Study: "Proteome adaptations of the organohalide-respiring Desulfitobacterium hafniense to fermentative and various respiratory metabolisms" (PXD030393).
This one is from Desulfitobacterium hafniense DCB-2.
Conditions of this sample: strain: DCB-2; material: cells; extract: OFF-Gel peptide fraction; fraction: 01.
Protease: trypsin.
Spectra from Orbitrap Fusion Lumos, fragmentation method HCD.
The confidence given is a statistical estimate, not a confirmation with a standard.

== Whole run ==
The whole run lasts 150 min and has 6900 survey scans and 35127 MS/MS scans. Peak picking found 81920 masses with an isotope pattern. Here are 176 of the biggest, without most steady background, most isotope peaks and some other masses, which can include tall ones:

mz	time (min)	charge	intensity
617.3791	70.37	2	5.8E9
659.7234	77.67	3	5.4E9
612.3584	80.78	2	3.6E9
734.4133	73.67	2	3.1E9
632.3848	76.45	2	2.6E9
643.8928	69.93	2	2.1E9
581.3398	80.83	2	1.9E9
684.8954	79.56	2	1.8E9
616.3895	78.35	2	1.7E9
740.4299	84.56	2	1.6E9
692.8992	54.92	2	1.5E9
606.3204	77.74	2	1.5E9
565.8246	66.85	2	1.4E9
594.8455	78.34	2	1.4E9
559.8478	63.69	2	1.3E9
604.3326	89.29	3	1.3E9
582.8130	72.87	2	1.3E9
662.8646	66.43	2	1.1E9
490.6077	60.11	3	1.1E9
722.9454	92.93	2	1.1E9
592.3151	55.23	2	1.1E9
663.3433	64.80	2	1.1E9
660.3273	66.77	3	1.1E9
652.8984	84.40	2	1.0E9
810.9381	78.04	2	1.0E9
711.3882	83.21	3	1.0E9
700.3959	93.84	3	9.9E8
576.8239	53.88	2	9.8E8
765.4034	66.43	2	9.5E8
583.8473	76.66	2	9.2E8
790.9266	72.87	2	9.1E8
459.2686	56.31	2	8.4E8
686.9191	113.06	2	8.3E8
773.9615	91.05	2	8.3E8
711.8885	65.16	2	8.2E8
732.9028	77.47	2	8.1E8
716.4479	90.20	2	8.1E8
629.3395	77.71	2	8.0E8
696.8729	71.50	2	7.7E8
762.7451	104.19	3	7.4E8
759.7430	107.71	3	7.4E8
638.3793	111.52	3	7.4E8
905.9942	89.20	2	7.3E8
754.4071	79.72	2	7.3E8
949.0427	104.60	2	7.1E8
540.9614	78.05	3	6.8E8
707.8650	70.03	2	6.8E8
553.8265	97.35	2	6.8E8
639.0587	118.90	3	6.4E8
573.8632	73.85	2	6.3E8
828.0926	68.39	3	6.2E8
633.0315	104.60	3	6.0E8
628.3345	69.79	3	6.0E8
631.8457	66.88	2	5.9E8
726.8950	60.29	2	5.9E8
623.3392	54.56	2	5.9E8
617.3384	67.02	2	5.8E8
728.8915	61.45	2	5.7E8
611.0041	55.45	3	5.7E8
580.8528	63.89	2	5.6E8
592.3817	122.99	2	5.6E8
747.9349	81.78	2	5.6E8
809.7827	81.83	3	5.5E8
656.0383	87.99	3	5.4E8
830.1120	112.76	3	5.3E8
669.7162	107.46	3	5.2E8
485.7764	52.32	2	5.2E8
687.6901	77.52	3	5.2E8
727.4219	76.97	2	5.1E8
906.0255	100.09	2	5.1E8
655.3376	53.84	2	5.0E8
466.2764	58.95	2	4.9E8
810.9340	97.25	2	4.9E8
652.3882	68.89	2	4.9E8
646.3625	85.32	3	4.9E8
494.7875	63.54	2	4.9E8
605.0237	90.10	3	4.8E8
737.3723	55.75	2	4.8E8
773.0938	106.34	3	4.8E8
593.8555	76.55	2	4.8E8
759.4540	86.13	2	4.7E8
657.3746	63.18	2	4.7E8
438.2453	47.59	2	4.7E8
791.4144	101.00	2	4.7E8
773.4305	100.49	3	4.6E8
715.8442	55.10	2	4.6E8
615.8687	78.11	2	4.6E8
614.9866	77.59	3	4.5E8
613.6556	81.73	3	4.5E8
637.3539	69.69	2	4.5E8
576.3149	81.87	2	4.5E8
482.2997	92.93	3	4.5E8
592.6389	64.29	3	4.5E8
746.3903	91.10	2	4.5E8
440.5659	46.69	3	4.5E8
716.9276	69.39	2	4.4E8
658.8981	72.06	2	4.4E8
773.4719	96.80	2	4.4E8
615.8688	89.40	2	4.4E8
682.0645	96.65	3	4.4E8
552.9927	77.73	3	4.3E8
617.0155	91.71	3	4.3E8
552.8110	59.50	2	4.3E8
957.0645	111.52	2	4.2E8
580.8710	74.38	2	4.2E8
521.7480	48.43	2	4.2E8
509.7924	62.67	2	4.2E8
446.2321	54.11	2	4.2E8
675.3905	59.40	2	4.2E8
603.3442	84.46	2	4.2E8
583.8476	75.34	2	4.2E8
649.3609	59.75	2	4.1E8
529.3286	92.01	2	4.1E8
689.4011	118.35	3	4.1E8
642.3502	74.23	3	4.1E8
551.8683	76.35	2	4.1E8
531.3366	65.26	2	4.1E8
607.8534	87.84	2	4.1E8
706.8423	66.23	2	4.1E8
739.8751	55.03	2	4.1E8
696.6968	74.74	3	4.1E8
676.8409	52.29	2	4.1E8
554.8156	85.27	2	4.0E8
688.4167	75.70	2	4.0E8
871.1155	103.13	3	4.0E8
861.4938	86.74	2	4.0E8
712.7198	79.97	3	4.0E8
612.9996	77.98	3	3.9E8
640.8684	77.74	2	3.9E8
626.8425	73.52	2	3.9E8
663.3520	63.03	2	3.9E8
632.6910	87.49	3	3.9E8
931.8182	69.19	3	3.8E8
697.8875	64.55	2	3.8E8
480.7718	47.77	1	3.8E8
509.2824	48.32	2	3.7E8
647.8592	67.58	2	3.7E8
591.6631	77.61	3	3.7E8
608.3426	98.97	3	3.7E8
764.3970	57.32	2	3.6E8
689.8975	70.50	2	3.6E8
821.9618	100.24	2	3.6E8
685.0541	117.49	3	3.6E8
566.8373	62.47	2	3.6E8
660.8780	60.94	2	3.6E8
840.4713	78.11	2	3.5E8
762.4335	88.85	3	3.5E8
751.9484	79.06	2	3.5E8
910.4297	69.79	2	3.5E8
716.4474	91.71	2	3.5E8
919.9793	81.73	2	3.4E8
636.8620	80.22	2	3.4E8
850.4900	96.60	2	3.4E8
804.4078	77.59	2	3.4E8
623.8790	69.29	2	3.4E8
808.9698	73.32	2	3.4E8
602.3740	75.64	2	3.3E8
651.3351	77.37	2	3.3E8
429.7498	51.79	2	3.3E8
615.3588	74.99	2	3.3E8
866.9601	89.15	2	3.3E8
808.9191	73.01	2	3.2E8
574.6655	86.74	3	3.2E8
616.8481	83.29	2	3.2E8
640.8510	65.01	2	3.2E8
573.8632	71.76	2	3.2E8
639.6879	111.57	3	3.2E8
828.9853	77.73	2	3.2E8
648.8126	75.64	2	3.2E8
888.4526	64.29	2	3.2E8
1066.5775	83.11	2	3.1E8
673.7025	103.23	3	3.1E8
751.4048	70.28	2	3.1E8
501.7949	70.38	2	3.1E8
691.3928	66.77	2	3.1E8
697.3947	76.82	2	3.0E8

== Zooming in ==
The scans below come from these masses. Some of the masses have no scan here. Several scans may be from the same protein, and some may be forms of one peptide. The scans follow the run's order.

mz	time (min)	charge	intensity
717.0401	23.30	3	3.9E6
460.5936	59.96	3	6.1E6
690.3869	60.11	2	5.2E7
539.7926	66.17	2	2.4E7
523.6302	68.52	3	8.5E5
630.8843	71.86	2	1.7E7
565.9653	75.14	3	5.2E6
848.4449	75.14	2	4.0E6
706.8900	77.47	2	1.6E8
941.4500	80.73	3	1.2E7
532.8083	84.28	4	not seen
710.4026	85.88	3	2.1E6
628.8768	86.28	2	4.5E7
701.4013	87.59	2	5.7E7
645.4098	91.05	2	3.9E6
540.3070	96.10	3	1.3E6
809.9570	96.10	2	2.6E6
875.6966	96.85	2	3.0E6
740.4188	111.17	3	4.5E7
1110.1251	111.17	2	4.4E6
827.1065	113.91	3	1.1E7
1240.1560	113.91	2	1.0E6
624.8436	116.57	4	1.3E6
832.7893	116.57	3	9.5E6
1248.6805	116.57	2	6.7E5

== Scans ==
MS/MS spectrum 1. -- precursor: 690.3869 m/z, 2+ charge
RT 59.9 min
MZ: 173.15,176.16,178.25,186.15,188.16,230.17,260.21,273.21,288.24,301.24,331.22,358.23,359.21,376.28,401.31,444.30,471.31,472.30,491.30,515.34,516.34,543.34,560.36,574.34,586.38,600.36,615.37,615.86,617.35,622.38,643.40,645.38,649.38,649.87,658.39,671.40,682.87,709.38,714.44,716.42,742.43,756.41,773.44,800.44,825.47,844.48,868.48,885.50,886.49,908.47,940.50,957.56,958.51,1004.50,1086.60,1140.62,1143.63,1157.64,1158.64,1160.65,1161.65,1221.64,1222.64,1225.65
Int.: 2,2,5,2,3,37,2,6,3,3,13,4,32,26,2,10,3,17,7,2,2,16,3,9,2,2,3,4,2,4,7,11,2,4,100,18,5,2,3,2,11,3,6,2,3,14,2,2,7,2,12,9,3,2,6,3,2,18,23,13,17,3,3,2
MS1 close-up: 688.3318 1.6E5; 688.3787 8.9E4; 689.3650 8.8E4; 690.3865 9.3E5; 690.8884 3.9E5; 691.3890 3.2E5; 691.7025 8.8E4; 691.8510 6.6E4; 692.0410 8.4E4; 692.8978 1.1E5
Fragment assignments:
* 230.17 = intact tag
* 331.22 = a1
* 359.21 = b1
* 376.28 = y1
* 444.30 = a2
* 472.30 = b2
* 491.30 = y2
* 515.34 = a3
* 543.34 = b3
* 574.34 = y3-CH4SO
* 643.40 = a4
* 645.38 = y4-CH4SO
* 658.39 = parent-CH4SO^2
* 671.40 = b4
* 709.38 = y4
* 714.44 = a5
* 742.43 = b5
* 773.44 = y5-CH4SO
* 825.47 = b6-CH4SO
* 844.48 = y6-CH4SO
* 908.47 = y6
* 940.50 = b7-CH4SO
* 957.56 = y7-CH4SO
* 1004.50 = b7
Likeliest peptide: [TMT6plex]-EIAQAM[Oxidation]DK[TMT6plex], probability 99%
Protein: CoA-substrate-specific enzyme activase (Dhaf_2933, B8FYN3)

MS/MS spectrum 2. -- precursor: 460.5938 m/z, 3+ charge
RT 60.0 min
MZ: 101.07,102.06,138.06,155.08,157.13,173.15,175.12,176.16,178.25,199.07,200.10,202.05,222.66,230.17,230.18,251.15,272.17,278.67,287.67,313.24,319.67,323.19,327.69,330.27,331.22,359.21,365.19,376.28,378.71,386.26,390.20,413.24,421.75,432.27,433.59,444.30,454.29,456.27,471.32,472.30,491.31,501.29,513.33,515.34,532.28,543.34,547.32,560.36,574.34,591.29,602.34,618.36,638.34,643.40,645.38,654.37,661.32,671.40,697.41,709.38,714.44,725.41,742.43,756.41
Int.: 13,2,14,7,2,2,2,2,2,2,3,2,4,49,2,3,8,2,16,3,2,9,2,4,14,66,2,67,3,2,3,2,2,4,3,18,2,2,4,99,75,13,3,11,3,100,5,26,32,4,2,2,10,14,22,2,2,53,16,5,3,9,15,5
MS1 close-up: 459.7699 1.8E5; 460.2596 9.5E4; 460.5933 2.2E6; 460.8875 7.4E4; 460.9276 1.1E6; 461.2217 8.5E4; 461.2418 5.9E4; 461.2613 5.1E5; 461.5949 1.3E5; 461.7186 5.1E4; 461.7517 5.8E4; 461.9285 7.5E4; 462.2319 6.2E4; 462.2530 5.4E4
The same neutral mass as scan 1, in a different charge state and at about the same time. Recurring here: scan 1's b1, b2, b3, b4, b5, y1, y2 and y4.
Fragment assignments:
* 101.07 = imm. Q
* 102.06 = imm. E
* 200.10 = int. AQ
* 230.17 = intact tag
* 287.67 = y3-CH4SO^2
* 319.67 = y3^2
* 331.22 = a1
* 359.21 = b1
* 376.28 = y1
* 444.30 = a2
* 454.29 = b2-H2O
* 472.30 = b2
* 491.31 = y2
* 515.34 = a3
* 543.34 = b3
* 574.34 = y3-CH4SO
* 638.34 = y3
* 643.40 = a4
* 645.38 = y4-CH4SO
* 654.37 = b4-NH3
* 671.40 = b4
* 709.38 = y4
* 714.44 = a5
* 725.41 = b5-NH3
* 742.43 = b5
Likeliest peptide: [TMT6plex]-EIAQAM[Oxidation]DK[TMT6plex], probability 99%
Protein: CoA-substrate-specific enzyme activase (Dhaf_2933, B8FYN3)

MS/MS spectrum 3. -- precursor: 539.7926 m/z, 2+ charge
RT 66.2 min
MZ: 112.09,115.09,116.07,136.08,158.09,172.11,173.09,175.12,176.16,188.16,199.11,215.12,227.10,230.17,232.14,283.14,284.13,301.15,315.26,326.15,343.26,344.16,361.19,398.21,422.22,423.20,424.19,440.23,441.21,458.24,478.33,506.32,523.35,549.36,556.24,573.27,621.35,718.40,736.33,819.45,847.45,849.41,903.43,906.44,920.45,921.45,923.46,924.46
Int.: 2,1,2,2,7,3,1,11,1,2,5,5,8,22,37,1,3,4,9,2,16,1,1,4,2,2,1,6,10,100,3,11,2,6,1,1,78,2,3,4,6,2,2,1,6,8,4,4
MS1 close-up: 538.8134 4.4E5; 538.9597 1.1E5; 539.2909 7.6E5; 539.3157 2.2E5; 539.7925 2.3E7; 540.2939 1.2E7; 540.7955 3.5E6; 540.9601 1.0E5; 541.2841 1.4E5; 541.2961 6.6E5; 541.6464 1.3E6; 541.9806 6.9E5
Fragment assignments:
* 112.09 = imm. R-NH3
* 136.08 = imm. Y
* 158.09 = y1-NH3
* 175.12 = y1
* 199.11 = int. PE-CO
* 215.12 = y2-NH3
* 227.10 = int. PE
* 230.17 = intact tag
* 232.14 = y2
* 284.13 = int. PEG
* 315.26 = a1
* 343.26 = b1
* 344.16 = y3-NH3
* 361.19 = y3
* 440.23 = y4-H2O
* 441.21 = y4-NH3
* 458.24 = y4
* 478.33 = a2
* 506.32 = b2
* 556.24 = y5-NH3
* 573.27 = y5
* 621.35 = b3
* 718.40 = b4
* 736.33 = y6
* 819.45 = a5
* 847.45 = b5
Likeliest peptide: [TMT6plex]-LYDPEGR, probability 99%
Protein: CoA-substrate-specific enzyme activase (Dhaf_2933, B8FYN3)

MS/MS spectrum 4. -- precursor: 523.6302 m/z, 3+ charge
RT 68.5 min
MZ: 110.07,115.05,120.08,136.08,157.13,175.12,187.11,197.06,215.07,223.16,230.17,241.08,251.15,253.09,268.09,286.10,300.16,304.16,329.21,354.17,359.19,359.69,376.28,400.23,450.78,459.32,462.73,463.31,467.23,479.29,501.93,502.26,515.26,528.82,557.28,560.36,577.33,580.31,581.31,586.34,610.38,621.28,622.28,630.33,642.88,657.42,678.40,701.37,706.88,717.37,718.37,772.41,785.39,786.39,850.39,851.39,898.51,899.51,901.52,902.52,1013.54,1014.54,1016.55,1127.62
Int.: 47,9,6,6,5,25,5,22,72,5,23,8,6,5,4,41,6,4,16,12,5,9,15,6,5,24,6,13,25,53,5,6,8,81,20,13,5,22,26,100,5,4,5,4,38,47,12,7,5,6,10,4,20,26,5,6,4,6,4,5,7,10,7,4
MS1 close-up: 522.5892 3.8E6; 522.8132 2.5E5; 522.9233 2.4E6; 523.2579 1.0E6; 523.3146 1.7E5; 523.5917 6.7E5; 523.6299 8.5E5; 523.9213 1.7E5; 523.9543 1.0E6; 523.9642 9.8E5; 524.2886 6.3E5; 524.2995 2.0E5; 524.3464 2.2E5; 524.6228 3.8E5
Fragment assignments:
* 120.08 = imm. F
* 223.16 = y2-H2O^2
* 230.17 = intact tag
* 251.15 = b2^2
* 376.28 = y1
* 463.31 = y2
* 610.38 = y3
Likeliest peptide: [TMT6plex]-RDSIEEFSK[TMT6plex], probability 90%
Protein: GatB/YqeY domain-containing protein (Dhaf_4291, B8FUM6)

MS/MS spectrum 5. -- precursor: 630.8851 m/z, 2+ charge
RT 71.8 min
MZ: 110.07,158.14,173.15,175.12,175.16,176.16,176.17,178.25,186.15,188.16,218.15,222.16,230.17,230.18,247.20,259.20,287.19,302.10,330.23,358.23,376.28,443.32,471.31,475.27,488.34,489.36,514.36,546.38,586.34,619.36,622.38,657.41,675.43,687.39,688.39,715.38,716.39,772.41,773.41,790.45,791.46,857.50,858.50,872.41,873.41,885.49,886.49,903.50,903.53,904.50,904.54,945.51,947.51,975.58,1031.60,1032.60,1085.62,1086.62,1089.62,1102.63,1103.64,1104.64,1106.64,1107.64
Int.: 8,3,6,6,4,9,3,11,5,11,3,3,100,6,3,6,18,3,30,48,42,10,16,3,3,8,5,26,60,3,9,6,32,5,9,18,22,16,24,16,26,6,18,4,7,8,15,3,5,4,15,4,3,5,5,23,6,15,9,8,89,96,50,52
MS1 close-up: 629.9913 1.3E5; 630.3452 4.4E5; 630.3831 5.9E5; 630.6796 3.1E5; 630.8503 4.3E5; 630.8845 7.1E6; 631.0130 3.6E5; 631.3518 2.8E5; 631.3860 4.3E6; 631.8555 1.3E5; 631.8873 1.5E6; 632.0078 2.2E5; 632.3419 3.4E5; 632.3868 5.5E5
Fragment assignments:
* 230.17 = intact tag
* 259.20 = a1
* 287.19 = b1
* 302.10 = int. DEG
* 330.23 = a2
* 358.23 = b2
* 376.28 = y1
* 443.32 = a3
* 471.31 = b3
* 489.36 = y2
* 546.38 = y3
* 586.34 = b4
* 657.41 = y4-H2O
* 675.43 = y4
* 687.39 = a5
* 715.38 = b5
* 772.41 = b6
* 790.45 = y5
* 857.50 = a7
* 885.49 = b7
* 903.53 = y6
Likeliest peptide: [TMT6plex]-GAIDEGLK[TMT6plex], probability 95%
Protein: CoA-substrate-specific enzyme activase (Dhaf_2933, B8FYN3)

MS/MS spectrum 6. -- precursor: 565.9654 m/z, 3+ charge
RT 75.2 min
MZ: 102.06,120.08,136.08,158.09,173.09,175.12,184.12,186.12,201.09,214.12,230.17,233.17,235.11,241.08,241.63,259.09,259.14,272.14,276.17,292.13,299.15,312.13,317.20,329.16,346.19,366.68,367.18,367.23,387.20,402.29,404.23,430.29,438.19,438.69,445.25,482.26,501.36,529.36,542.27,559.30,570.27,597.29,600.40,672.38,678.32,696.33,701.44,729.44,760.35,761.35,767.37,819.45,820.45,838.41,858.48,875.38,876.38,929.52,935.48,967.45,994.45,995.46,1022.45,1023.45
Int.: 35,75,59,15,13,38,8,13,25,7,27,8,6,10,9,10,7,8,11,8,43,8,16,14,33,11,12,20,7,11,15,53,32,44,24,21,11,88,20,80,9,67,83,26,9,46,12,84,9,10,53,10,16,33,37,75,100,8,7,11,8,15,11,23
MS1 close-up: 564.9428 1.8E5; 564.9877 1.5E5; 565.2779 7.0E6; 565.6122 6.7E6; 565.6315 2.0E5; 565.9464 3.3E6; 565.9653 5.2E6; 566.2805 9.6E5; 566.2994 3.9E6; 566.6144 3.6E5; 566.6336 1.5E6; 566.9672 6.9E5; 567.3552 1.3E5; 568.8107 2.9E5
Fragment assignments:
* 102.06 = imm. E
* 136.08 = imm. Y
* 158.09 = y1-NH3
* 173.09 = int. AE-CO
* 175.12 = y1
* 201.09 = int. AE
* 230.17 = intact tag
* 241.08 = int. EE-H2O
* 259.09 = int. EE
* 259.14 = y2-NH3
* 276.17 = y2
* 292.13 = int. YQ
* 317.20 = b1
* 387.20 = y3-NH3
* 402.29 = a2
* 404.23 = y3
* 430.29 = b2
* 501.36 = a3
* 529.36 = b3
* 600.40 = b4
* 678.32 = y5-H2O
* 696.33 = y5
* 701.44 = a5
* 729.44 = b5
* 767.37 = y6
* 838.41 = y7
* 858.48 = b6
* 929.52 = b7
* 967.45 = y8
Likeliest peptide: [TMT6plex]-SLVAEEAAEYQTR, probability 99%
Protein: Prevent-host-death family protein (Dhaf_2156, B8FS52)
Probably co-isolated: [TMT6plex]-HDDYDFINVGNR [z=3] - y3 346.19, y4 445.25, b2 482.26, y5 559.30, b3 597.29, y6 672.38, b4 760.35, y7 819.45, b5 875.38, b6 1022.45

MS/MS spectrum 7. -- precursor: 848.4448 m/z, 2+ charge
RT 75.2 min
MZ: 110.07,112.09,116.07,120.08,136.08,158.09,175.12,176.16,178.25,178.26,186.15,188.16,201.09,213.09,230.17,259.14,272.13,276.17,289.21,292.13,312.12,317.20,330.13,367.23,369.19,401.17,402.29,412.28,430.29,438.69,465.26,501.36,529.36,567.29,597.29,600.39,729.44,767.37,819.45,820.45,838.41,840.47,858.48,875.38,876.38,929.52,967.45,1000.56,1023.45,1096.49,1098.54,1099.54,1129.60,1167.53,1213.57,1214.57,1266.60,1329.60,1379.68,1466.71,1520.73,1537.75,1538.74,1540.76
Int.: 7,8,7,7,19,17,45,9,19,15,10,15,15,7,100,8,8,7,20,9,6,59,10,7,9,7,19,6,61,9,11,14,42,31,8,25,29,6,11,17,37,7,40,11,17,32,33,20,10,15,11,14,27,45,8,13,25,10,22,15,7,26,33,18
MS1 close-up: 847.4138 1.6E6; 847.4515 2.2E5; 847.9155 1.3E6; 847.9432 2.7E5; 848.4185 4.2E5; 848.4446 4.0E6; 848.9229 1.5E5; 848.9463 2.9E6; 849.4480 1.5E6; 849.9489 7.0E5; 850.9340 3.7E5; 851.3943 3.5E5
Same neutral mass as scan 6, in a different charge state and at about the same time. The peaks in common include scan 6's b5, b6, b7, y1, y2, y6, y7 and y8.
Fragment assignments:
* 112.09 = imm. R-NH3
* 136.08 = imm. Y
* 158.09 = y1-NH3
* 175.12 = y1
* 201.09 = int. AE
* 230.17 = intact tag
* 259.14 = y2-NH3
* 272.13 = int. EAA
* 276.17 = y2
* 289.21 = a1
* 292.13 = int. YQ
* 312.12 = int. AEE-H2O
* 317.20 = b1
* 330.13 = int. AEE
* 401.17 = int. AEEA
* 402.29 = a2
* 412.28 = b2-H2O
* 430.29 = b2
* 501.36 = a3
* 529.36 = b3
* 567.29 = y4
* 600.39 = b4
* 729.44 = b5
* 767.37 = y6
* 838.41 = y7
* 840.47 = b6-H2O
* 858.48 = b6
* 929.52 = b7
* 967.45 = y8
* 1000.56 = b8
* 1096.49 = y9
* 1129.60 = b9
* 1167.53 = y10
* 1266.60 = y11
* 1379.68 = y12
Likeliest peptide: [TMT6plex]-SLVAEEAAEYQTR, probability 99%
Protein: Prevent-host-death family protein (Dhaf_2156, B8FS52)

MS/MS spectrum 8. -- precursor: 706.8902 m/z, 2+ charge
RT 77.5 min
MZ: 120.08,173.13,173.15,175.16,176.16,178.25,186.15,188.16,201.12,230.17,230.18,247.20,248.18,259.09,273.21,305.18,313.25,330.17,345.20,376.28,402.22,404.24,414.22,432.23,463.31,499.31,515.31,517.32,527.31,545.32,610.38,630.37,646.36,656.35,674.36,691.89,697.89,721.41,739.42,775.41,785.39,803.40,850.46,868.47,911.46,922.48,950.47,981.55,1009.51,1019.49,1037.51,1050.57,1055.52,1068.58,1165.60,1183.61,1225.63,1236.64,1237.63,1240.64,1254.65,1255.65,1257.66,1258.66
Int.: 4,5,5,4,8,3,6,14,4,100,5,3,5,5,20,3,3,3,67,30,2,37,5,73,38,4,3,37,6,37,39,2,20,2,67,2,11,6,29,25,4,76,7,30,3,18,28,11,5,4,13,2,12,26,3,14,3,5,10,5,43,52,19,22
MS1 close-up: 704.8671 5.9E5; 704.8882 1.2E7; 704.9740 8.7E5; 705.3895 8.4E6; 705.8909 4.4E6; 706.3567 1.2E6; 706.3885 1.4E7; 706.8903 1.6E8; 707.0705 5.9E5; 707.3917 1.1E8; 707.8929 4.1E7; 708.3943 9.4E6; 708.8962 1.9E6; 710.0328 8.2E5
Compared with scan 4, this peptide measures about 156.10 Da lighter. Shared peaks include that scan's y1, y2 and y3.
Fragment assignments:
* 120.08 = imm. F
* 173.13 = int. SI-CO
* 201.12 = int. SI
* 230.17 = intact tag
* 259.09 = int. EE
* 330.17 = int. SIE
* 345.20 = b1
* 376.28 = y1
* 404.24 = a2
* 414.22 = b2-H2O
* 432.23 = b2
* 463.31 = y2
* 517.32 = a3
* 527.31 = b3-H2O
* 545.32 = b3
* 610.38 = y3
* 646.36 = a4
* 656.35 = b4-H2O
* 674.36 = b4
* 697.89 = parent-H2O^2
* 721.41 = y4-H2O
* 739.42 = y4
* 775.41 = a5
* 785.39 = b5-H2O
* 803.40 = b5
* 850.46 = y5-H2O
* 868.47 = y5
* 922.48 = a6
* 950.47 = b6
* 981.55 = y6
* 1009.51 = a7
* 1019.49 = b7-H2O
* 1037.51 = b7
* 1050.57 = y7-H2O
* 1068.58 = y7
Likeliest peptide: [TMT6plex]-DSIEEFSK[TMT6plex], probability 99%
Protein: GatB/YqeY domain-containing protein (Dhaf_4291, B8FUM6)

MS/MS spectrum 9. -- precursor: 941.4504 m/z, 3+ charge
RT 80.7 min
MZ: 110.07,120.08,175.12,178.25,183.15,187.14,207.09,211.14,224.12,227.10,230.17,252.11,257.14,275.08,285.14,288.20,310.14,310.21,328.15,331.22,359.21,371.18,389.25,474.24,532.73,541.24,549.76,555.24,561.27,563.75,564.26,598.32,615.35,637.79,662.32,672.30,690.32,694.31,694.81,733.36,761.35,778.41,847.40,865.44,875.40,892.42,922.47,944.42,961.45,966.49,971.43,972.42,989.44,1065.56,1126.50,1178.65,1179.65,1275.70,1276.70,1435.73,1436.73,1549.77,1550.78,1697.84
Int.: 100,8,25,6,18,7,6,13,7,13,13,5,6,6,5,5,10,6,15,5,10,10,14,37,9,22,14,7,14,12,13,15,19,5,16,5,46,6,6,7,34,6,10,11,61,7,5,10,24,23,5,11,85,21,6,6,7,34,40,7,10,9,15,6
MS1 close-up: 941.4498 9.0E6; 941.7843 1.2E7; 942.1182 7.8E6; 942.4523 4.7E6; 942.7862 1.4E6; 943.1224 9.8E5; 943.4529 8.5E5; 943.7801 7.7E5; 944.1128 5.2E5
Fragment assignments:
* 110.07 = imm. H
* 120.08 = imm. F
* 175.12 = y1
* 183.15 = int. PI-CO
* 211.14 = int. PI
* 224.12 = int. NH-CO
* 227.10 = int. PE
* 230.17 = intact tag
* 252.11 = int. NH
* 257.14 = int. HF-CO
* 275.08 = int. NC[Carbamidomethyl]
* 285.14 = int. HF
* 288.20 = y2
* 310.14 = int. PET-H2O
* 310.21 = int. PIV
* 328.15 = int. PET
* 331.22 = a1
* 359.21 = b1
* 371.18 = int. C[Carbamidomethyl]PI
* 389.25 = y3
* 474.24 = b2
* 555.24 = b8-NH3^2
* 561.27 = b3
* 563.75 = b8^2
* 564.26 = b8^2 isotope
* 598.32 = y5-NH3
* 615.35 = y5
* 662.32 = a4
* 672.30 = b4-H2O
* 690.32 = b4
* 694.31 = b10^2
* 694.81 = b10^2 isotope
* 733.36 = a5
* 761.35 = b5
* 778.41 = y6
* 847.40 = a6
* 865.44 = y7
* 875.40 = b6
* 961.45 = a7
* 966.49 = y8
* 971.43 = b7-H2O
* 972.42 = b7-NH3
* 989.44 = b7
* 1065.56 = y9
* 1126.50 = b8
* 1178.65 = y10
* 1179.65 = y10 isotope
* 1275.70 = y11
* 1276.70 = y11 isotope
* 1435.73 = y12
* 1436.73 = y12 isotope
* 1549.77 = y13
* 1550.78 = y13 isotope
Likeliest peptide: [TMT6plex]-EDSEANNHFNC[Carbamidomethyl]PIVTSYPETIR, probability 99%
Protein: CoA-substrate-specific enzyme activase (Dhaf_2933, B8FYN3)

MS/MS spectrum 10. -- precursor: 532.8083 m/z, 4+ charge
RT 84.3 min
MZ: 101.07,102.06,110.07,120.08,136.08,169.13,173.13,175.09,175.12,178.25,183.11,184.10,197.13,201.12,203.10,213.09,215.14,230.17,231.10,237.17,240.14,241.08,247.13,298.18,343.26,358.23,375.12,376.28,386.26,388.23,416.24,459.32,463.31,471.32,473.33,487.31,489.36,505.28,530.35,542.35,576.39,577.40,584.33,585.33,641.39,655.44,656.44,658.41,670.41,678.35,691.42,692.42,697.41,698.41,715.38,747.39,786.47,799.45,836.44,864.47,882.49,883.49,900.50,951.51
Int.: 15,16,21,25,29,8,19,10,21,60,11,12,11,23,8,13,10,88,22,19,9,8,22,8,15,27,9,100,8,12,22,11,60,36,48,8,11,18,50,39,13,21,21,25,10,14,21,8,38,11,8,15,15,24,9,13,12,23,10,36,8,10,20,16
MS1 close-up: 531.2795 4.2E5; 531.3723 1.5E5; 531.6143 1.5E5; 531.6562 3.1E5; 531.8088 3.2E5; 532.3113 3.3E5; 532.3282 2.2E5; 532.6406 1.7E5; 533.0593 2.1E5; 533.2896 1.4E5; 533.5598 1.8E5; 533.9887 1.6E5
Fragment assignments:
* 101.07 = imm. Q
* 102.06 = imm. E
* 230.17 = intact tag
* 237.17 = y2^2
* 358.23 = b1
* 376.28 = y1
* 471.32 = b2
* 473.33 = y2
* 530.35 = y3
* 542.35 = b3
* 641.39 = y4-NH3
* 658.41 = y4
* 670.41 = b4
* 786.47 = y6
* 799.45 = b5
* 882.49 = b6-H2O
* 900.50 = b6
Likeliest peptide: [TMT6plex]-QLAQETITEVGAQGPK[TMT6plex], probability 99%
Protein: GatB/YqeY domain-containing protein (Dhaf_4291, B8FUM6)

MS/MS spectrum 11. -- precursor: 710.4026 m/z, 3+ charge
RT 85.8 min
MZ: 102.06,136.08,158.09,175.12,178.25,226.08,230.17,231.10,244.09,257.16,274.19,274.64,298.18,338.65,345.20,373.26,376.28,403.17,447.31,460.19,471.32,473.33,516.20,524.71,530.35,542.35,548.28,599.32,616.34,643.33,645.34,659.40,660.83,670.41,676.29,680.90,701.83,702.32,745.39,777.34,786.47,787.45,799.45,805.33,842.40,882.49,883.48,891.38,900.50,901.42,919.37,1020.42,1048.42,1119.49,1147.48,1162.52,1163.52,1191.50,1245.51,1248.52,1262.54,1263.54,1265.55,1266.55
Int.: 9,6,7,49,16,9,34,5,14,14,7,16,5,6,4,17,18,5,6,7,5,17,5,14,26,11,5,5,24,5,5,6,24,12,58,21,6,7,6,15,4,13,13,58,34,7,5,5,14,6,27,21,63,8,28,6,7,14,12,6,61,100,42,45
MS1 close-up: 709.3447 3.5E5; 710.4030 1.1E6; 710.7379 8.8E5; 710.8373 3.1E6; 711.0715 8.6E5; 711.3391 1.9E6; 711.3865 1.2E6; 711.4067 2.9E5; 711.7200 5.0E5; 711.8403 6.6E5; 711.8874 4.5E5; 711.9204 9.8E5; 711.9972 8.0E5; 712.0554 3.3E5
Relative to scan 10, this peptide measures about 0.98 Da heavier. Shared peaks include scan 10's b2, b3, b4, b5, b6, y1, y2 and y3. Moved by the same mass: that scan's y4 to 659.40, y6 to 787.45.
Fragment assignments:
* 102.06 = imm. E
* 230.17 = intact tag
* 376.28 = y1
* 471.32 = b2
* 473.33 = y2
* 530.35 = y3
* 542.35 = b3
* 659.40 = y4
* 670.41 = b4
* 787.45 = y6
* 799.45 = b5
* 882.49 = b6-H2O
* 883.48 = b6-NH3
* 900.50 = b6
Likeliest peptide: [TMT6plex]-QLAQETITEVGAQ[Deamidated]GPK[TMT6plex], probability 90%
Protein: GatB/YqeY domain-containing protein (Dhaf_4291, B8FUM6)

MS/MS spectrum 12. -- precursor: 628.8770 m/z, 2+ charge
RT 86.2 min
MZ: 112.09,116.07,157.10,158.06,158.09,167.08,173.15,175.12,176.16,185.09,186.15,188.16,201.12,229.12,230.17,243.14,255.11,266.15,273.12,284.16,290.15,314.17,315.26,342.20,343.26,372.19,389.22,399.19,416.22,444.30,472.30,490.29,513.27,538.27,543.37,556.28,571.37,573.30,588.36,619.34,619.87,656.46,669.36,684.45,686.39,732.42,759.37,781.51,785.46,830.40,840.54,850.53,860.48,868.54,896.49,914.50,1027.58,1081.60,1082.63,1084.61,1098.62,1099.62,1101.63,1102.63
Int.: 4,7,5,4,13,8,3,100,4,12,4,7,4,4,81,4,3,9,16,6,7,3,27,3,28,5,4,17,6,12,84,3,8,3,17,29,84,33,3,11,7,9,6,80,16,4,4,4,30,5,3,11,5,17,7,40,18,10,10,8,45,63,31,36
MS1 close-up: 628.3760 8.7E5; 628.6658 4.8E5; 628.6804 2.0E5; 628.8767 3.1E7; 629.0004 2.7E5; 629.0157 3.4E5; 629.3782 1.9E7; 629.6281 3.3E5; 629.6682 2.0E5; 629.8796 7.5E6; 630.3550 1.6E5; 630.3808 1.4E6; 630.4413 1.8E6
Fragment assignments:
* 112.09 = imm. R-NH3
* 157.10 = int. PS-CO
* 158.09 = y1-NH3
* 167.08 = int. PS-H2O
* 175.12 = y1
* 185.09 = int. PS
* 201.12 = int. EV-CO
* 229.12 = int. EV
* 230.17 = intact tag
* 266.15 = int. PSV-H2O
* 273.12 = y2-NH3
* 284.16 = int. PSV
* 290.15 = y2
* 315.26 = a1
* 342.20 = int. EVL
* 343.26 = b1
* 372.19 = y3-NH3
* 389.22 = y3
* 399.19 = int. PSVD
* 444.30 = a2
* 472.30 = b2
* 543.37 = a3
* 556.28 = y5-NH3
* 571.37 = b3
* 573.30 = y5
* 619.87 = parent-H2O^2
* 656.46 = a4
* 669.36 = y6-NH3
* 684.45 = b4
* 686.39 = y6
* 781.51 = b5
* 785.46 = y7
* 840.54 = a6
* 850.53 = b6-H2O
* 868.54 = b6
* 896.49 = y8-H2O
* 914.50 = y8
* 1082.63 = b8
Likeliest peptide: [TMT6plex]-IEVLPSVDR, probability 99%
Protein: CoA-substrate-specific enzyme activase (Dhaf_2933, B8FYN3)

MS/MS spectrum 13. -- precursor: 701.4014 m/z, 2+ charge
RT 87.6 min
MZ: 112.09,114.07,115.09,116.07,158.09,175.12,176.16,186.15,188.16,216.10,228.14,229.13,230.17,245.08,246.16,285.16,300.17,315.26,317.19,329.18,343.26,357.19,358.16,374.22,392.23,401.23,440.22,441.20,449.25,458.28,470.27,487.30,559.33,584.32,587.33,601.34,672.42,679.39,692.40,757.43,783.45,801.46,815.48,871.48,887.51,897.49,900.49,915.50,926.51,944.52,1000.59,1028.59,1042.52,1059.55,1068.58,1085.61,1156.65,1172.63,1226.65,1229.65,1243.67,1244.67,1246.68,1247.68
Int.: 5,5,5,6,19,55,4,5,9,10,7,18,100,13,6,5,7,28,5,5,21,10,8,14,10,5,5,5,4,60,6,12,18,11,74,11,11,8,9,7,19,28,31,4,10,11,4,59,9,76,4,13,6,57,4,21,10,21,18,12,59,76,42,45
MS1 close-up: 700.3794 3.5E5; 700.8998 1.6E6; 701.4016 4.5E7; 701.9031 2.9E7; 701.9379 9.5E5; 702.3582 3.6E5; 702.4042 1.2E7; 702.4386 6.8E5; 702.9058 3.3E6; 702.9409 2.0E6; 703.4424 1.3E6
Fragment assignments:
* 112.09 = imm. R-NH3
* 158.09 = y1-NH3
* 175.12 = y1
* 216.10 = int. TN
* 228.14 = int. NL
* 229.13 = y2-NH3
* 230.17 = intact tag
* 245.08 = int. DE
* 246.16 = y2
* 285.16 = int. NLG
* 300.17 = y3-NH3
* 315.26 = a1
* 317.19 = y3
* 329.18 = int. ITN
* 343.26 = b1
* 357.19 = y4-NH3
* 358.16 = int. DEI
* 374.22 = y4
* 458.28 = b2
* 470.27 = y5-NH3
* 487.30 = y5
* 559.33 = a3
* 584.32 = y6-NH3
* 587.33 = b3
* 601.34 = y6
* 692.40 = parent-H2O^2
* 783.45 = b5-H2O
* 801.46 = b5
* 815.48 = y8
* 887.51 = a6
* 897.49 = b6-H2O
* 915.50 = b6
* 926.51 = y9-H2O
* 944.52 = y9
* 1000.59 = a7
* 1028.59 = b7
* 1042.52 = y10-NH3
* 1059.55 = y10
* 1068.58 = b8-NH3
* 1085.61 = b8
* 1156.65 = b9
Likeliest peptide: [TMT6plex]-IDEITNLGAAR, probability 99%
Protein: CoA-substrate-specific enzyme activase (Dhaf_2933, B8FYN3)

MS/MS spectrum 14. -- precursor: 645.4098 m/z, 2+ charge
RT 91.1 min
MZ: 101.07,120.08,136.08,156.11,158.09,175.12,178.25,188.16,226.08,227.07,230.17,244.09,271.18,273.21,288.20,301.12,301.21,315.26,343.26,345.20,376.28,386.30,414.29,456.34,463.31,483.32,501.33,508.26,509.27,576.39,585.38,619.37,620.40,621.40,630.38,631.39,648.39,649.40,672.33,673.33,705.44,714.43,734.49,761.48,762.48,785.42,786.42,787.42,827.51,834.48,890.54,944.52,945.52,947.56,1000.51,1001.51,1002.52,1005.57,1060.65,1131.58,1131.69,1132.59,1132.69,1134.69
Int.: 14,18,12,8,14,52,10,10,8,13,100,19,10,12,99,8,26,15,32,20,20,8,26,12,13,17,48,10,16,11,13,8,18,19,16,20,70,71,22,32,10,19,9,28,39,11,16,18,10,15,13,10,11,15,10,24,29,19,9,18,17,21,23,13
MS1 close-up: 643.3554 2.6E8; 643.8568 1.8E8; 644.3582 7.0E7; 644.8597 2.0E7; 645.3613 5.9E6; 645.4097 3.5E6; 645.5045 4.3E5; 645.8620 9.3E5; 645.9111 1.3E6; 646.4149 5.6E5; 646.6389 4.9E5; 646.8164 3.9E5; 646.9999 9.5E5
Fragment assignments:
* 230.17 = intact tag
* 315.26 = a1
* 343.26 = b1
* 376.28 = y1
* 456.34 = b2
* 463.31 = y2
* 576.39 = y3
* 585.38 = b3
* 705.44 = y4
* 714.43 = b4
* 827.51 = b5
* 834.48 = y5
* 947.56 = y6
Likeliest peptide: [TMT6plex]-LIEELSK[TMT6plex], probability 85%; anything else, probability 15%
Protein: CoA-substrate-specific enzyme activase (Dhaf_2933, B8FYN3)

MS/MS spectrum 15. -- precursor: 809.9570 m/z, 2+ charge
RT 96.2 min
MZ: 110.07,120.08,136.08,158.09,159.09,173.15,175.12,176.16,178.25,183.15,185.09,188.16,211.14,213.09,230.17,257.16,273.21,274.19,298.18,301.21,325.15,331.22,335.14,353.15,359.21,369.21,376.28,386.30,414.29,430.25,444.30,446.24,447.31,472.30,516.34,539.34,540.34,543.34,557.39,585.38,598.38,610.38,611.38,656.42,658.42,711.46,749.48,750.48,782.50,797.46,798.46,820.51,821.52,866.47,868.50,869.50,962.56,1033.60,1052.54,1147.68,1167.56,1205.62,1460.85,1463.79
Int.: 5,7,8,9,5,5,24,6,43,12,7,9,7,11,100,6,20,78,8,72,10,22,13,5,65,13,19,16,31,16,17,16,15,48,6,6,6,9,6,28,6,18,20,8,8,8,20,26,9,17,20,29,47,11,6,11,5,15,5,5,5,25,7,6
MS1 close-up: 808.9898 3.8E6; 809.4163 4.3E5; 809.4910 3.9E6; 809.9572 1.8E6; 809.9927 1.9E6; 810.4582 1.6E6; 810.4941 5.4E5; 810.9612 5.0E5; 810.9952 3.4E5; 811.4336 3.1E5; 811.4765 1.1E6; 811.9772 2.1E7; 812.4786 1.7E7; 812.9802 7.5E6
Fragment assignments:
* 136.08 = imm. Y
* 158.09 = y1-NH3
* 175.12 = y1
* 230.17 = intact tag
* 257.16 = y2-NH3
* 273.21 = a1
* 274.19 = y2
* 298.18 = int. IPS
* 301.21 = b1
* 369.21 = int. PSIA
* 386.30 = a2
* 414.29 = b2
* 446.24 = y4
* 598.38 = b4
* 711.46 = b5
* 782.50 = b6
* 1205.62 = y11
Likeliest peptide: [TMT6plex]-AIPSIAIYDGDVR, probability 99%
Protein: ATP-dependent endonuclease of the OLD family-like protein (Dhaf_0640, B8FV59)

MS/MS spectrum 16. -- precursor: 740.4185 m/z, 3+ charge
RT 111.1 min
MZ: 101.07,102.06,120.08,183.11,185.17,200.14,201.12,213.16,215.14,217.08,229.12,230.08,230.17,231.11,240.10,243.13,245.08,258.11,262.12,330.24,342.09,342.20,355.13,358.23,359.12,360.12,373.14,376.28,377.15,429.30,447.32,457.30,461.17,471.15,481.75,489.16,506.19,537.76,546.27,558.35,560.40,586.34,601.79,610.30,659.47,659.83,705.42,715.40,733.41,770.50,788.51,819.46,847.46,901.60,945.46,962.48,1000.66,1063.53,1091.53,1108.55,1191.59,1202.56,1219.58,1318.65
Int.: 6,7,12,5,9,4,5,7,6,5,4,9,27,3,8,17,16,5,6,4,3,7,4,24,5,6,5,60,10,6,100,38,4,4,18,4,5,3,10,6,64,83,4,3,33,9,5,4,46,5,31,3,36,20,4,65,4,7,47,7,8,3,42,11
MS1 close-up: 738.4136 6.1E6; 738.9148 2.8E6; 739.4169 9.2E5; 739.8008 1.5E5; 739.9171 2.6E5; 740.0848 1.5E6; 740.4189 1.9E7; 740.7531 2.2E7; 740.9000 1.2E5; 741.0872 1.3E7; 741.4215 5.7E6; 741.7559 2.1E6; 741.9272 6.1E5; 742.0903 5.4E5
Fragment assignments:
* 101.07 = imm. Q
* 102.06 = imm. E
* 120.08 = imm. F
* 185.17 = int. VI-CO
* 201.12 = int. VE-CO
* 213.16 = int. VI
* 215.14 = int. IE-CO
* 217.08 = int. DE-CO
* 229.12 = int. VE
* 230.08 = int. ND
* 230.17 = intact tag
* 240.10 = int. EQ-H2O
* 243.13 = int. IE
* 245.08 = int. DE
* 258.11 = int. EQ
* 262.12 = int. FN
* 330.24 = y4^2
* 342.20 = int. VIE
* 355.13 = int. DEQ-H2O
* 358.23 = b1
* 359.12 = int. NDE
* 373.14 = int. DEQ
* 376.28 = y1
* 377.15 = int. FND
* 429.30 = a2
* 447.32 = y2
* 457.30 = b2
* 506.19 = int. EFND
* 558.35 = a3
* 560.40 = y3
* 586.34 = b3
* 659.47 = y4
* 705.42 = a4
* 715.40 = b4-H2O
* 733.41 = b4
* 770.50 = y5-H2O
* 788.51 = y5
* 819.46 = a5
* 847.46 = b5
* 901.60 = y6
* 945.46 = b6-NH3
* 962.48 = b6
* 1000.66 = y7
* 1063.53 = a7
* 1091.53 = b7
* 1191.59 = a8
* 1202.56 = b8-NH3
* 1219.58 = b8
* 1318.65 = b9
Likeliest peptide: [TMT6plex]-QVEFNDEQVIEVLAK[TMT6plex], probability 99%
Protein: GatB/YqeY domain-containing protein (Dhaf_4291, B8FUM6)

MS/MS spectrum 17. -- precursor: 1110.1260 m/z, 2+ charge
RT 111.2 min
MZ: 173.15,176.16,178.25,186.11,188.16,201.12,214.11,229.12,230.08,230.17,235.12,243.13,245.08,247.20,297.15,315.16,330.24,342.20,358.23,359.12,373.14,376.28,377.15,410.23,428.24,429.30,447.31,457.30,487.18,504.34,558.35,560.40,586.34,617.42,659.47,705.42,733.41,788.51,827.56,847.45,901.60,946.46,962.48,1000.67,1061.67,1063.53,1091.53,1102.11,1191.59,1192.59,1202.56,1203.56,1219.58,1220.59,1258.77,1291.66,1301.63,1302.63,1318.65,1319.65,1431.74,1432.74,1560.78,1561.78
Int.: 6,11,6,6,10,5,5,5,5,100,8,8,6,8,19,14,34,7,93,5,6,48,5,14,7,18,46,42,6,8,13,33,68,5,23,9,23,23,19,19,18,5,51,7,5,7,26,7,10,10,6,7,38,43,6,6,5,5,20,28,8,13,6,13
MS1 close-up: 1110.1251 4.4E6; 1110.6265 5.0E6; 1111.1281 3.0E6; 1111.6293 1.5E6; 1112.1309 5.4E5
The same neutral mass as scan 16, at another charge and at about the same time. The peaks in common include scan 16's b9, y1, y2, y3, y4, y5, y6 and y7.
Fragment assignments:
* 201.12 = int. VE-CO
* 229.12 = int. VE
* 230.08 = int. ND
* 230.17 = intact tag
* 243.13 = int. IE
* 245.08 = int. DE
* 330.24 = a1
* 342.20 = int. VIE
* 358.23 = b1
* 359.12 = int. NDE
* 373.14 = int. DEQ
* 376.28 = y1
* 377.15 = int. FND
* 429.30 = a2
* 447.31 = y2
* 457.30 = b2
* 487.18 = int. NDEQ
* 558.35 = a3
* 560.40 = y3
* 586.34 = b3
* 659.47 = y4
* 705.42 = a4
* 733.41 = b4
* 788.51 = y5
* 847.45 = b5
* 901.60 = y6
* 962.48 = b6
* 1000.67 = y7
* 1063.53 = a7
* 1091.53 = b7
* 1191.59 = a8
* 1192.59 = a8 isotope
* 1202.56 = b8-NH3
* 1203.56 = b8-NH3 isotope
* 1219.58 = b8
* 1220.59 = b8 isotope
* 1301.63 = b9-NH3
* 1302.63 = b9-NH3 isotope
* 1318.65 = b9
* 1319.65 = b9 isotope
* 1431.74 = b10
* 1432.74 = b10 isotope
* 1560.78 = b11
Likeliest peptide: [TMT6plex]-QVEFNDEQVIEVLAK[TMT6plex], probability 99%
Protein: GatB/YqeY domain-containing protein (Dhaf_4291, B8FUM6)

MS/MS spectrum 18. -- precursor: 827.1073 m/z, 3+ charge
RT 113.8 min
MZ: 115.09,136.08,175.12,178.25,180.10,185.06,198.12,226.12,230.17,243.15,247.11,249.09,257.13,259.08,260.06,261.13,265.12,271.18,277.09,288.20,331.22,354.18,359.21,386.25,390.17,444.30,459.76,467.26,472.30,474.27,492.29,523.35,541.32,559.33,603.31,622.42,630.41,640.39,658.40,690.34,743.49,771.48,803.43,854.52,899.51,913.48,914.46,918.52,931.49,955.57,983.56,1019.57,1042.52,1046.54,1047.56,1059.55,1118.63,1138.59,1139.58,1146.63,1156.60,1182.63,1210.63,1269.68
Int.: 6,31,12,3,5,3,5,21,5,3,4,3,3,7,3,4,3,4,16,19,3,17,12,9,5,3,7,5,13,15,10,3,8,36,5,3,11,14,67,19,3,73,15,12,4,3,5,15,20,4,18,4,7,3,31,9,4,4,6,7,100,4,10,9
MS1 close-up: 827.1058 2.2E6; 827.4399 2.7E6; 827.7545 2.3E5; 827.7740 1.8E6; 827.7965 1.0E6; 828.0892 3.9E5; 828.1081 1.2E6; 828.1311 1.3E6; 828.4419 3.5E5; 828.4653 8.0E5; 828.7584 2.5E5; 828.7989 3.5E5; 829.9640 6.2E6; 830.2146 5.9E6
Fragment assignments:
* 136.08 = imm. Y
* 175.12 = y1
* 198.12 = int. PQ-CO
* 226.12 = int. PQ
* 230.17 = intact tag
* 249.09 = int. M[Oxidation]E-CO
* 257.13 = int. QQ
* 259.08 = int. M[Oxidation]E-H2O
* 261.13 = int. LM[Oxidation]
* 271.18 = y2-NH3
* 277.09 = int. M[Oxidation]E
* 288.20 = y2
* 331.22 = a1
* 354.18 = int. PQQ
* 359.21 = b1
* 390.17 = int. LM[Oxidation]E
* 444.30 = a2
* 467.26 = int. LPQQ
* 472.30 = b2
* 474.27 = y4
* 541.32 = b3-H2O
* 559.33 = b3
* 603.31 = y5
* 630.41 = a4
* 640.39 = b4-H2O
* 658.40 = b4
* 690.34 = y6
* 743.49 = a5
* 771.48 = b5
* 803.43 = y7
* 854.52 = b6-CH4SO
* 913.48 = y8-H2O
* 914.46 = y8-NH3
* 918.52 = b6
* 931.49 = y8
* 983.56 = b7-CH4SO
* 1019.57 = a7
* 1042.52 = y9-NH3
* 1047.56 = b7
* 1059.55 = y9
* 1138.59 = y10-H2O
* 1139.58 = y10-NH3
* 1146.63 = b8-CH4SO
* 1156.60 = y10
* 1182.63 = a8
* 1210.63 = b8
* 1269.68 = y11
Likeliest peptide: [TMT6plex]-EISVLM[Oxidation]EYLPQQLSEGEIR, probability 99%
Protein: GatB/YqeY domain-containing protein (Dhaf_4291, B8FUM6)

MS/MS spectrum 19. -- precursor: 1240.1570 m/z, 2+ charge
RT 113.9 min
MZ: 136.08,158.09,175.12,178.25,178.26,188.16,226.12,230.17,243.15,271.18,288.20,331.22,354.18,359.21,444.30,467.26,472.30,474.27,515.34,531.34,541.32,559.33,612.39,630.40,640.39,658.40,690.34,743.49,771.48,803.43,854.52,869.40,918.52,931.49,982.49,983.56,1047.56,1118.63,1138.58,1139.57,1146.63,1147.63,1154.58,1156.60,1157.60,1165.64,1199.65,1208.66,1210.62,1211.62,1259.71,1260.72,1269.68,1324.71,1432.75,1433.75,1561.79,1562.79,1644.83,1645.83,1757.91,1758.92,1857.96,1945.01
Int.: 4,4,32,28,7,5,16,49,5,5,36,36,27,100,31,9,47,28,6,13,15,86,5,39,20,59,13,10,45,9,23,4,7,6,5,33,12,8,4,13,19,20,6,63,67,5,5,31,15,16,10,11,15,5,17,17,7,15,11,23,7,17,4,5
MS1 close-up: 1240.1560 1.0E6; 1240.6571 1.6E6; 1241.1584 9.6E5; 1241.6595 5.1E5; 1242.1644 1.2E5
Same neutral mass as scan 18, in a different charge state and at about the same time. Shared peaks include that scan's y1, y2, y4, y6, y7, y8, y10 and y11.
Fragment assignments:
* 136.08 = imm. Y
* 158.09 = y1-NH3
* 175.12 = y1
* 226.12 = int. PQ
* 230.17 = intact tag
* 271.18 = y2-NH3
* 288.20 = y2
* 331.22 = a1
* 354.18 = int. PQQ
* 359.21 = b1
* 444.30 = a2
* 467.26 = int. LPQQ
* 472.30 = b2
* 474.27 = y4
* 531.34 = a3
* 541.32 = b3-H2O
* 559.33 = b3
* 630.40 = a4
* 640.39 = b4-H2O
* 658.40 = b4
* 690.34 = y6
* 743.49 = a5
* 771.48 = b5
* 803.43 = y7
* 854.52 = b6-CH4SO
* 918.52 = b6
* 931.49 = y8
* 983.56 = b7-CH4SO
* 1047.56 = b7
* 1138.58 = y10-H2O
* 1139.57 = y10-NH3
* 1146.63 = b8-CH4SO
* 1147.63 = b8-CH4SO isotope
* 1156.60 = y10
* 1157.60 = y10 isotope
* 1210.62 = b8
* 1211.62 = b8 isotope
* 1259.71 = b9-CH4SO
* 1260.72 = b9-CH4SO isotope
* 1269.68 = y11
* 1432.75 = y12
* 1433.75 = y12 isotope
* 1561.79 = y13
* 1644.83 = y14-CH4SO
* 1757.91 = y15-CH4SO
Likeliest peptide: [TMT6plex]-EISVLM[Oxidation]EYLPQQLSEGEIR, probability 99%
Protein: GatB/YqeY domain-containing protein (Dhaf_4291, B8FUM6)

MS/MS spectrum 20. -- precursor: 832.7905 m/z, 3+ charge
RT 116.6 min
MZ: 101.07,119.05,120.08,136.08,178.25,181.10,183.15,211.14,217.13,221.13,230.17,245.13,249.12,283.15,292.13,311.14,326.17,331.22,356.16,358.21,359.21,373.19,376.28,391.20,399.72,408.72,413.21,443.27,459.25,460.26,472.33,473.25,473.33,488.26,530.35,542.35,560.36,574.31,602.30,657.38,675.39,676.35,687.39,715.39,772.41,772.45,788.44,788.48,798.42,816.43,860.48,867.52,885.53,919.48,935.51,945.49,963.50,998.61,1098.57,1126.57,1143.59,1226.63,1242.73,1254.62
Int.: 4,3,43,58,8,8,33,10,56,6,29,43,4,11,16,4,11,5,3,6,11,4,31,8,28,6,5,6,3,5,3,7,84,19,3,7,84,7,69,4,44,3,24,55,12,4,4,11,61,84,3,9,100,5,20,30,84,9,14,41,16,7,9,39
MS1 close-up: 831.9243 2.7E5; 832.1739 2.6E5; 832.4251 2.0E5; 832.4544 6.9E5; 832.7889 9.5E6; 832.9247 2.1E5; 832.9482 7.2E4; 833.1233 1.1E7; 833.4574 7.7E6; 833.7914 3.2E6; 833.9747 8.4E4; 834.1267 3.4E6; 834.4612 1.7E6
Fragment assignments:
* 101.07 = imm. Q
* 120.08 = imm. F
* 136.08 = imm. Y
* 183.15 = int. LP-CO
* 211.14 = int. LP
* 217.13 = int. PF-CO
* 221.13 = int. TF-CO
* 230.17 = intact tag
* 245.13 = int. PF
* 249.12 = int. TF
* 283.15 = int. FY-CO
* 292.13 = int. YQ
* 311.14 = int. FY
* 326.17 = int. PID
* 331.22 = a1
* 358.21 = int. PFL
* 359.21 = b1
* 373.19 = int. QPF
* 376.28 = y1
* 413.21 = int. PIDS
* 443.27 = y6^2
* 460.26 = a2
* 473.33 = y2
* 488.26 = b2
* 542.35 = y3-H2O
* 560.36 = y3
* 574.31 = a3
* 602.30 = b3
* 657.38 = y4-H2O
* 675.39 = y4
* 687.39 = a4
* 715.39 = b4
* 788.44 = a5
* 788.48 = y5
* 798.42 = b5-H2O
* 816.43 = b5
* 867.52 = y6-H2O
* 885.53 = y6
* 935.51 = a6
* 945.49 = b6-H2O
* 963.50 = b6
* 998.61 = y7
* 1098.57 = a7
* 1126.57 = b7
* 1226.63 = a8
* 1242.73 = y9
* 1254.62 = b8
Likeliest peptide: [TMT6plex]-EENITFYQPFLPIDSPK[TMT6plex], probability 99%
Protein: CoA-substrate-specific enzyme activase (Dhaf_2933, B8FYN3)

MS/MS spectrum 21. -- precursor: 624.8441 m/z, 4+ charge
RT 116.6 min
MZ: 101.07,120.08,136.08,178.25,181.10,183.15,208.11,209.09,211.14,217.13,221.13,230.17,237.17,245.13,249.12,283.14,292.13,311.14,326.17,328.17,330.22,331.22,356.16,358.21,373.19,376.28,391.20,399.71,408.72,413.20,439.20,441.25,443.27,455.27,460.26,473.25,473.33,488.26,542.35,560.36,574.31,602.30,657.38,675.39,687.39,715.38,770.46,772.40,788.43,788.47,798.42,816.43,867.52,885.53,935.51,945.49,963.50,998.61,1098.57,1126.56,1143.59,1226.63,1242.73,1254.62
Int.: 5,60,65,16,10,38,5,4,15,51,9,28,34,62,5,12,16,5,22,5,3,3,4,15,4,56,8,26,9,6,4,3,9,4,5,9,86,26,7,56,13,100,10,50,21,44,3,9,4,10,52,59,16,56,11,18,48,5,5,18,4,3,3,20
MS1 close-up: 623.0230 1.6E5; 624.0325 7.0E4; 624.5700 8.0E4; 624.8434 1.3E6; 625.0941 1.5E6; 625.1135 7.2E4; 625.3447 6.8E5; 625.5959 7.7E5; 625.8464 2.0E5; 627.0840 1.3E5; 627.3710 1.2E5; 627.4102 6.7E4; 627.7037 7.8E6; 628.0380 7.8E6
The same neutral mass as scan 20, at another charge and at about the same time. The peaks in common include that scan's y2, y3, y4, y5, y6, y6^2, y7 and y9.
Fragment assignments:
* 101.07 = imm. Q
* 120.08 = imm. F
* 136.08 = imm. Y
* 183.15 = int. LP-CO
* 211.14 = int. LP
* 217.13 = int. PF-CO
* 221.13 = int. TF-CO
* 230.17 = intact tag
* 237.17 = y2^2
* 245.13 = int. PF
* 249.12 = int. TF
* 283.14 = int. FY-CO
* 292.13 = int. YQ
* 311.14 = int. FY
* 326.17 = int. PID
* 331.22 = a1
* 358.21 = int. PFL
* 373.19 = int. QPF
* 376.28 = y1
* 413.20 = int. PIDS
* 439.20 = int. FYQ
* 443.27 = y6^2
* 455.27 = int. PFLP
* 460.26 = a2
* 473.33 = y2
* 488.26 = b2
* 542.35 = y3-H2O
* 560.36 = y3
* 574.31 = a3
* 602.30 = b3
* 657.38 = y4-H2O
* 675.39 = y4
* 687.39 = a4
* 715.38 = b4
* 770.46 = y5-H2O
* 788.43 = a5
* 788.47 = y5
* 798.42 = b5-H2O
* 816.43 = b5
* 867.52 = y6-H2O
* 885.53 = y6
* 935.51 = a6
* 945.49 = b6-H2O
* 963.50 = b6
* 998.61 = y7
* 1098.57 = a7
* 1126.56 = b7
* 1226.63 = a8
* 1242.73 = y9
* 1254.62 = b8
Likeliest peptide: [TMT6plex]-EENITFYQPFLPIDSPK[TMT6plex], probability 99%
Protein: CoA-substrate-specific enzyme activase (Dhaf_2933, B8FYN3)

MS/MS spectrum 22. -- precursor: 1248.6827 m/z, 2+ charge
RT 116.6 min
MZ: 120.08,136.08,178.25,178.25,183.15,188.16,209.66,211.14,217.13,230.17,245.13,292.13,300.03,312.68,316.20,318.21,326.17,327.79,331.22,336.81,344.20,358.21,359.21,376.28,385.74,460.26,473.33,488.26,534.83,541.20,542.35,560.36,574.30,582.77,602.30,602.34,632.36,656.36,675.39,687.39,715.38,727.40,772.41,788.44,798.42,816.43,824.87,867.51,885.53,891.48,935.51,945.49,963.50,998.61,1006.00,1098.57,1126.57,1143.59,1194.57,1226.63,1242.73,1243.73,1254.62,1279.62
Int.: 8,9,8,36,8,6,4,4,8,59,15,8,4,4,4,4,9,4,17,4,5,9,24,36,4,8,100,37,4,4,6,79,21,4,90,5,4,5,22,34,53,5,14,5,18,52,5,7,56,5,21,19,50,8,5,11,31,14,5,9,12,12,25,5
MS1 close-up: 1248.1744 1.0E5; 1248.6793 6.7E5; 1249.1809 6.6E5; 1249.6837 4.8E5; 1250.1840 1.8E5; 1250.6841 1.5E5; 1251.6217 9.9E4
The same neutral mass as scan 20, in a different charge state and at about the same time. Recurring here: that scan's b8, y1, y2, y3, y4, y6, y7 and y9.
Fragment assignments:
* 120.08 = imm. F
* 136.08 = imm. Y
* 183.15 = int. LP-CO
* 211.14 = int. LP
* 217.13 = int. PF-CO
* 230.17 = intact tag
* 245.13 = int. PF
* 292.13 = int. YQ
* 326.17 = int. PID
* 331.22 = a1
* 358.21 = int. PFL
* 359.21 = b1
* 376.28 = y1
* 460.26 = a2
* 473.33 = y2
* 488.26 = b2
* 542.35 = y3-H2O
* 560.36 = y3
* 574.30 = a3
* 602.30 = b3
* 675.39 = y4
* 687.39 = a4
* 715.38 = b4
* 788.44 = a5
* 798.42 = b5-H2O
* 816.43 = b5
* 867.51 = y6-H2O
* 885.53 = y6
* 935.51 = a6
* 945.49 = b6-H2O
* 963.50 = b6
* 998.61 = y7
* 1098.57 = a7
* 1126.57 = b7
* 1226.63 = a8
* 1242.73 = y9
* 1243.73 = y9 isotope
* 1254.62 = b8
Likeliest peptide: [TMT6plex]-EENITFYQPFLPIDSPK[TMT6plex], probability 99%
Protein: CoA-substrate-specific enzyme activase (Dhaf_2933, B8FYN3)

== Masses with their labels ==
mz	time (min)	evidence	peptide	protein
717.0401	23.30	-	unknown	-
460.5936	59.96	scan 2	[TMT6plex]-EIAQAM[Oxidation]DK[TMT6plex]	CoA-substrate-specific enzyme activase (B8FYN3)
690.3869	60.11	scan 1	[TMT6plex]-EIAQAM[Oxidation]DK[TMT6plex]	CoA-substrate-specific enzyme activase (B8FYN3)
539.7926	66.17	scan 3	[TMT6plex]-LYDPEGR	CoA-substrate-specific enzyme activase (B8FYN3)
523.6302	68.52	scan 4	[TMT6plex]-RDSIEEFSK[TMT6plex]	GatB/YqeY domain-containing protein (B8FUM6)
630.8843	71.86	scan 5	[TMT6plex]-GAIDEGLK[TMT6plex]	CoA-substrate-specific enzyme activase (B8FYN3)
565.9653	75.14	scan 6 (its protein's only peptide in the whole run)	[TMT6plex]-SLVAEEAAEYQTR	Prevent-host-death family protein (B8FS52) (rests on one peptide)
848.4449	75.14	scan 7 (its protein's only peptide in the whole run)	[TMT6plex]-SLVAEEAAEYQTR	Prevent-host-death family protein (B8FS52) (rests on one peptide)
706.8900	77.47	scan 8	[TMT6plex]-DSIEEFSK[TMT6plex]	GatB/YqeY domain-containing protein (B8FUM6)
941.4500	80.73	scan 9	[TMT6plex]-EDSEANNHFNC[Carbamidomethyl]PIVTSYPETIR	CoA-substrate-specific enzyme activase (B8FYN3)
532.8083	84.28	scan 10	[TMT6plex]-QLAQETITEVGAQGPK[TMT6plex]	GatB/YqeY domain-containing protein (B8FUM6)
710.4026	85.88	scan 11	[TMT6plex]-QLAQETITEVGAQ[Deamidated]GPK[TMT6plex]	GatB/YqeY domain-containing protein (B8FUM6)
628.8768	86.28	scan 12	[TMT6plex]-IEVLPSVDR	CoA-substrate-specific enzyme activase (B8FYN3)
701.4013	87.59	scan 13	[TMT6plex]-IDEITNLGAAR	CoA-substrate-specific enzyme activase (B8FYN3)
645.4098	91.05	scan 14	[TMT6plex]-LIEELSK[TMT6plex]	CoA-substrate-specific enzyme activase (B8FYN3)
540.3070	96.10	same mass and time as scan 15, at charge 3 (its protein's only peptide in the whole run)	[TMT6plex]-AIPSIAIYDGDVR	ATP-dependent endonuclease of the OLD family-like protein (B8FV59) (rests on one peptide)
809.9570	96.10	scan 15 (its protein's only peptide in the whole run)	[TMT6plex]-AIPSIAIYDGDVR	ATP-dependent endonuclease of the OLD family-like protein (B8FV59) (rests on one peptide)
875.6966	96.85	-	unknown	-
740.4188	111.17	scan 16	[TMT6plex]-QVEFNDEQVIEVLAK[TMT6plex]	GatB/YqeY domain-containing protein (B8FUM6)
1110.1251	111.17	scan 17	[TMT6plex]-QVEFNDEQVIEVLAK[TMT6plex]	GatB/YqeY domain-containing protein (B8FUM6)
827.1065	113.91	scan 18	[TMT6plex]-EISVLM[Oxidation]EYLPQQLSEGEIR	GatB/YqeY domain-containing protein (B8FUM6)
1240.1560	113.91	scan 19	[TMT6plex]-EISVLM[Oxidation]EYLPQQLSEGEIR	GatB/YqeY domain-containing protein (B8FUM6)
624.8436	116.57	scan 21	[TMT6plex]-EENITFYQPFLPIDSPK[TMT6plex]	CoA-substrate-specific enzyme activase (B8FYN3)
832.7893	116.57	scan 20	[TMT6plex]-EENITFYQPFLPIDSPK[TMT6plex]	CoA-substrate-specific enzyme activase (B8FYN3)
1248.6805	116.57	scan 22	[TMT6plex]-EENITFYQPFLPIDSPK[TMT6plex]	CoA-substrate-specific enzyme activase (B8FYN3)

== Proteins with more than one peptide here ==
- Scans 1, 2, 3, 5, 9, 12, 13, 14, 20, 21 and 22: 8 peptides of CoA-substrate-specific enzyme activase (Dhaf_2933, B8FYN3). These scans cover residues 754-775, 783-799, 805-811, 819-826, 962-972, 995-1001 and 1038-1054 of its 1415 residues.
- Scans 4, 8, 10, 11, 16, 17, 18 and 19: 5 peptides of GatB/YqeY domain-containing protein (Dhaf_4291, B8FUM6). These scans cover residues 43-57, 63-71 and 84-118 of its 150 residues.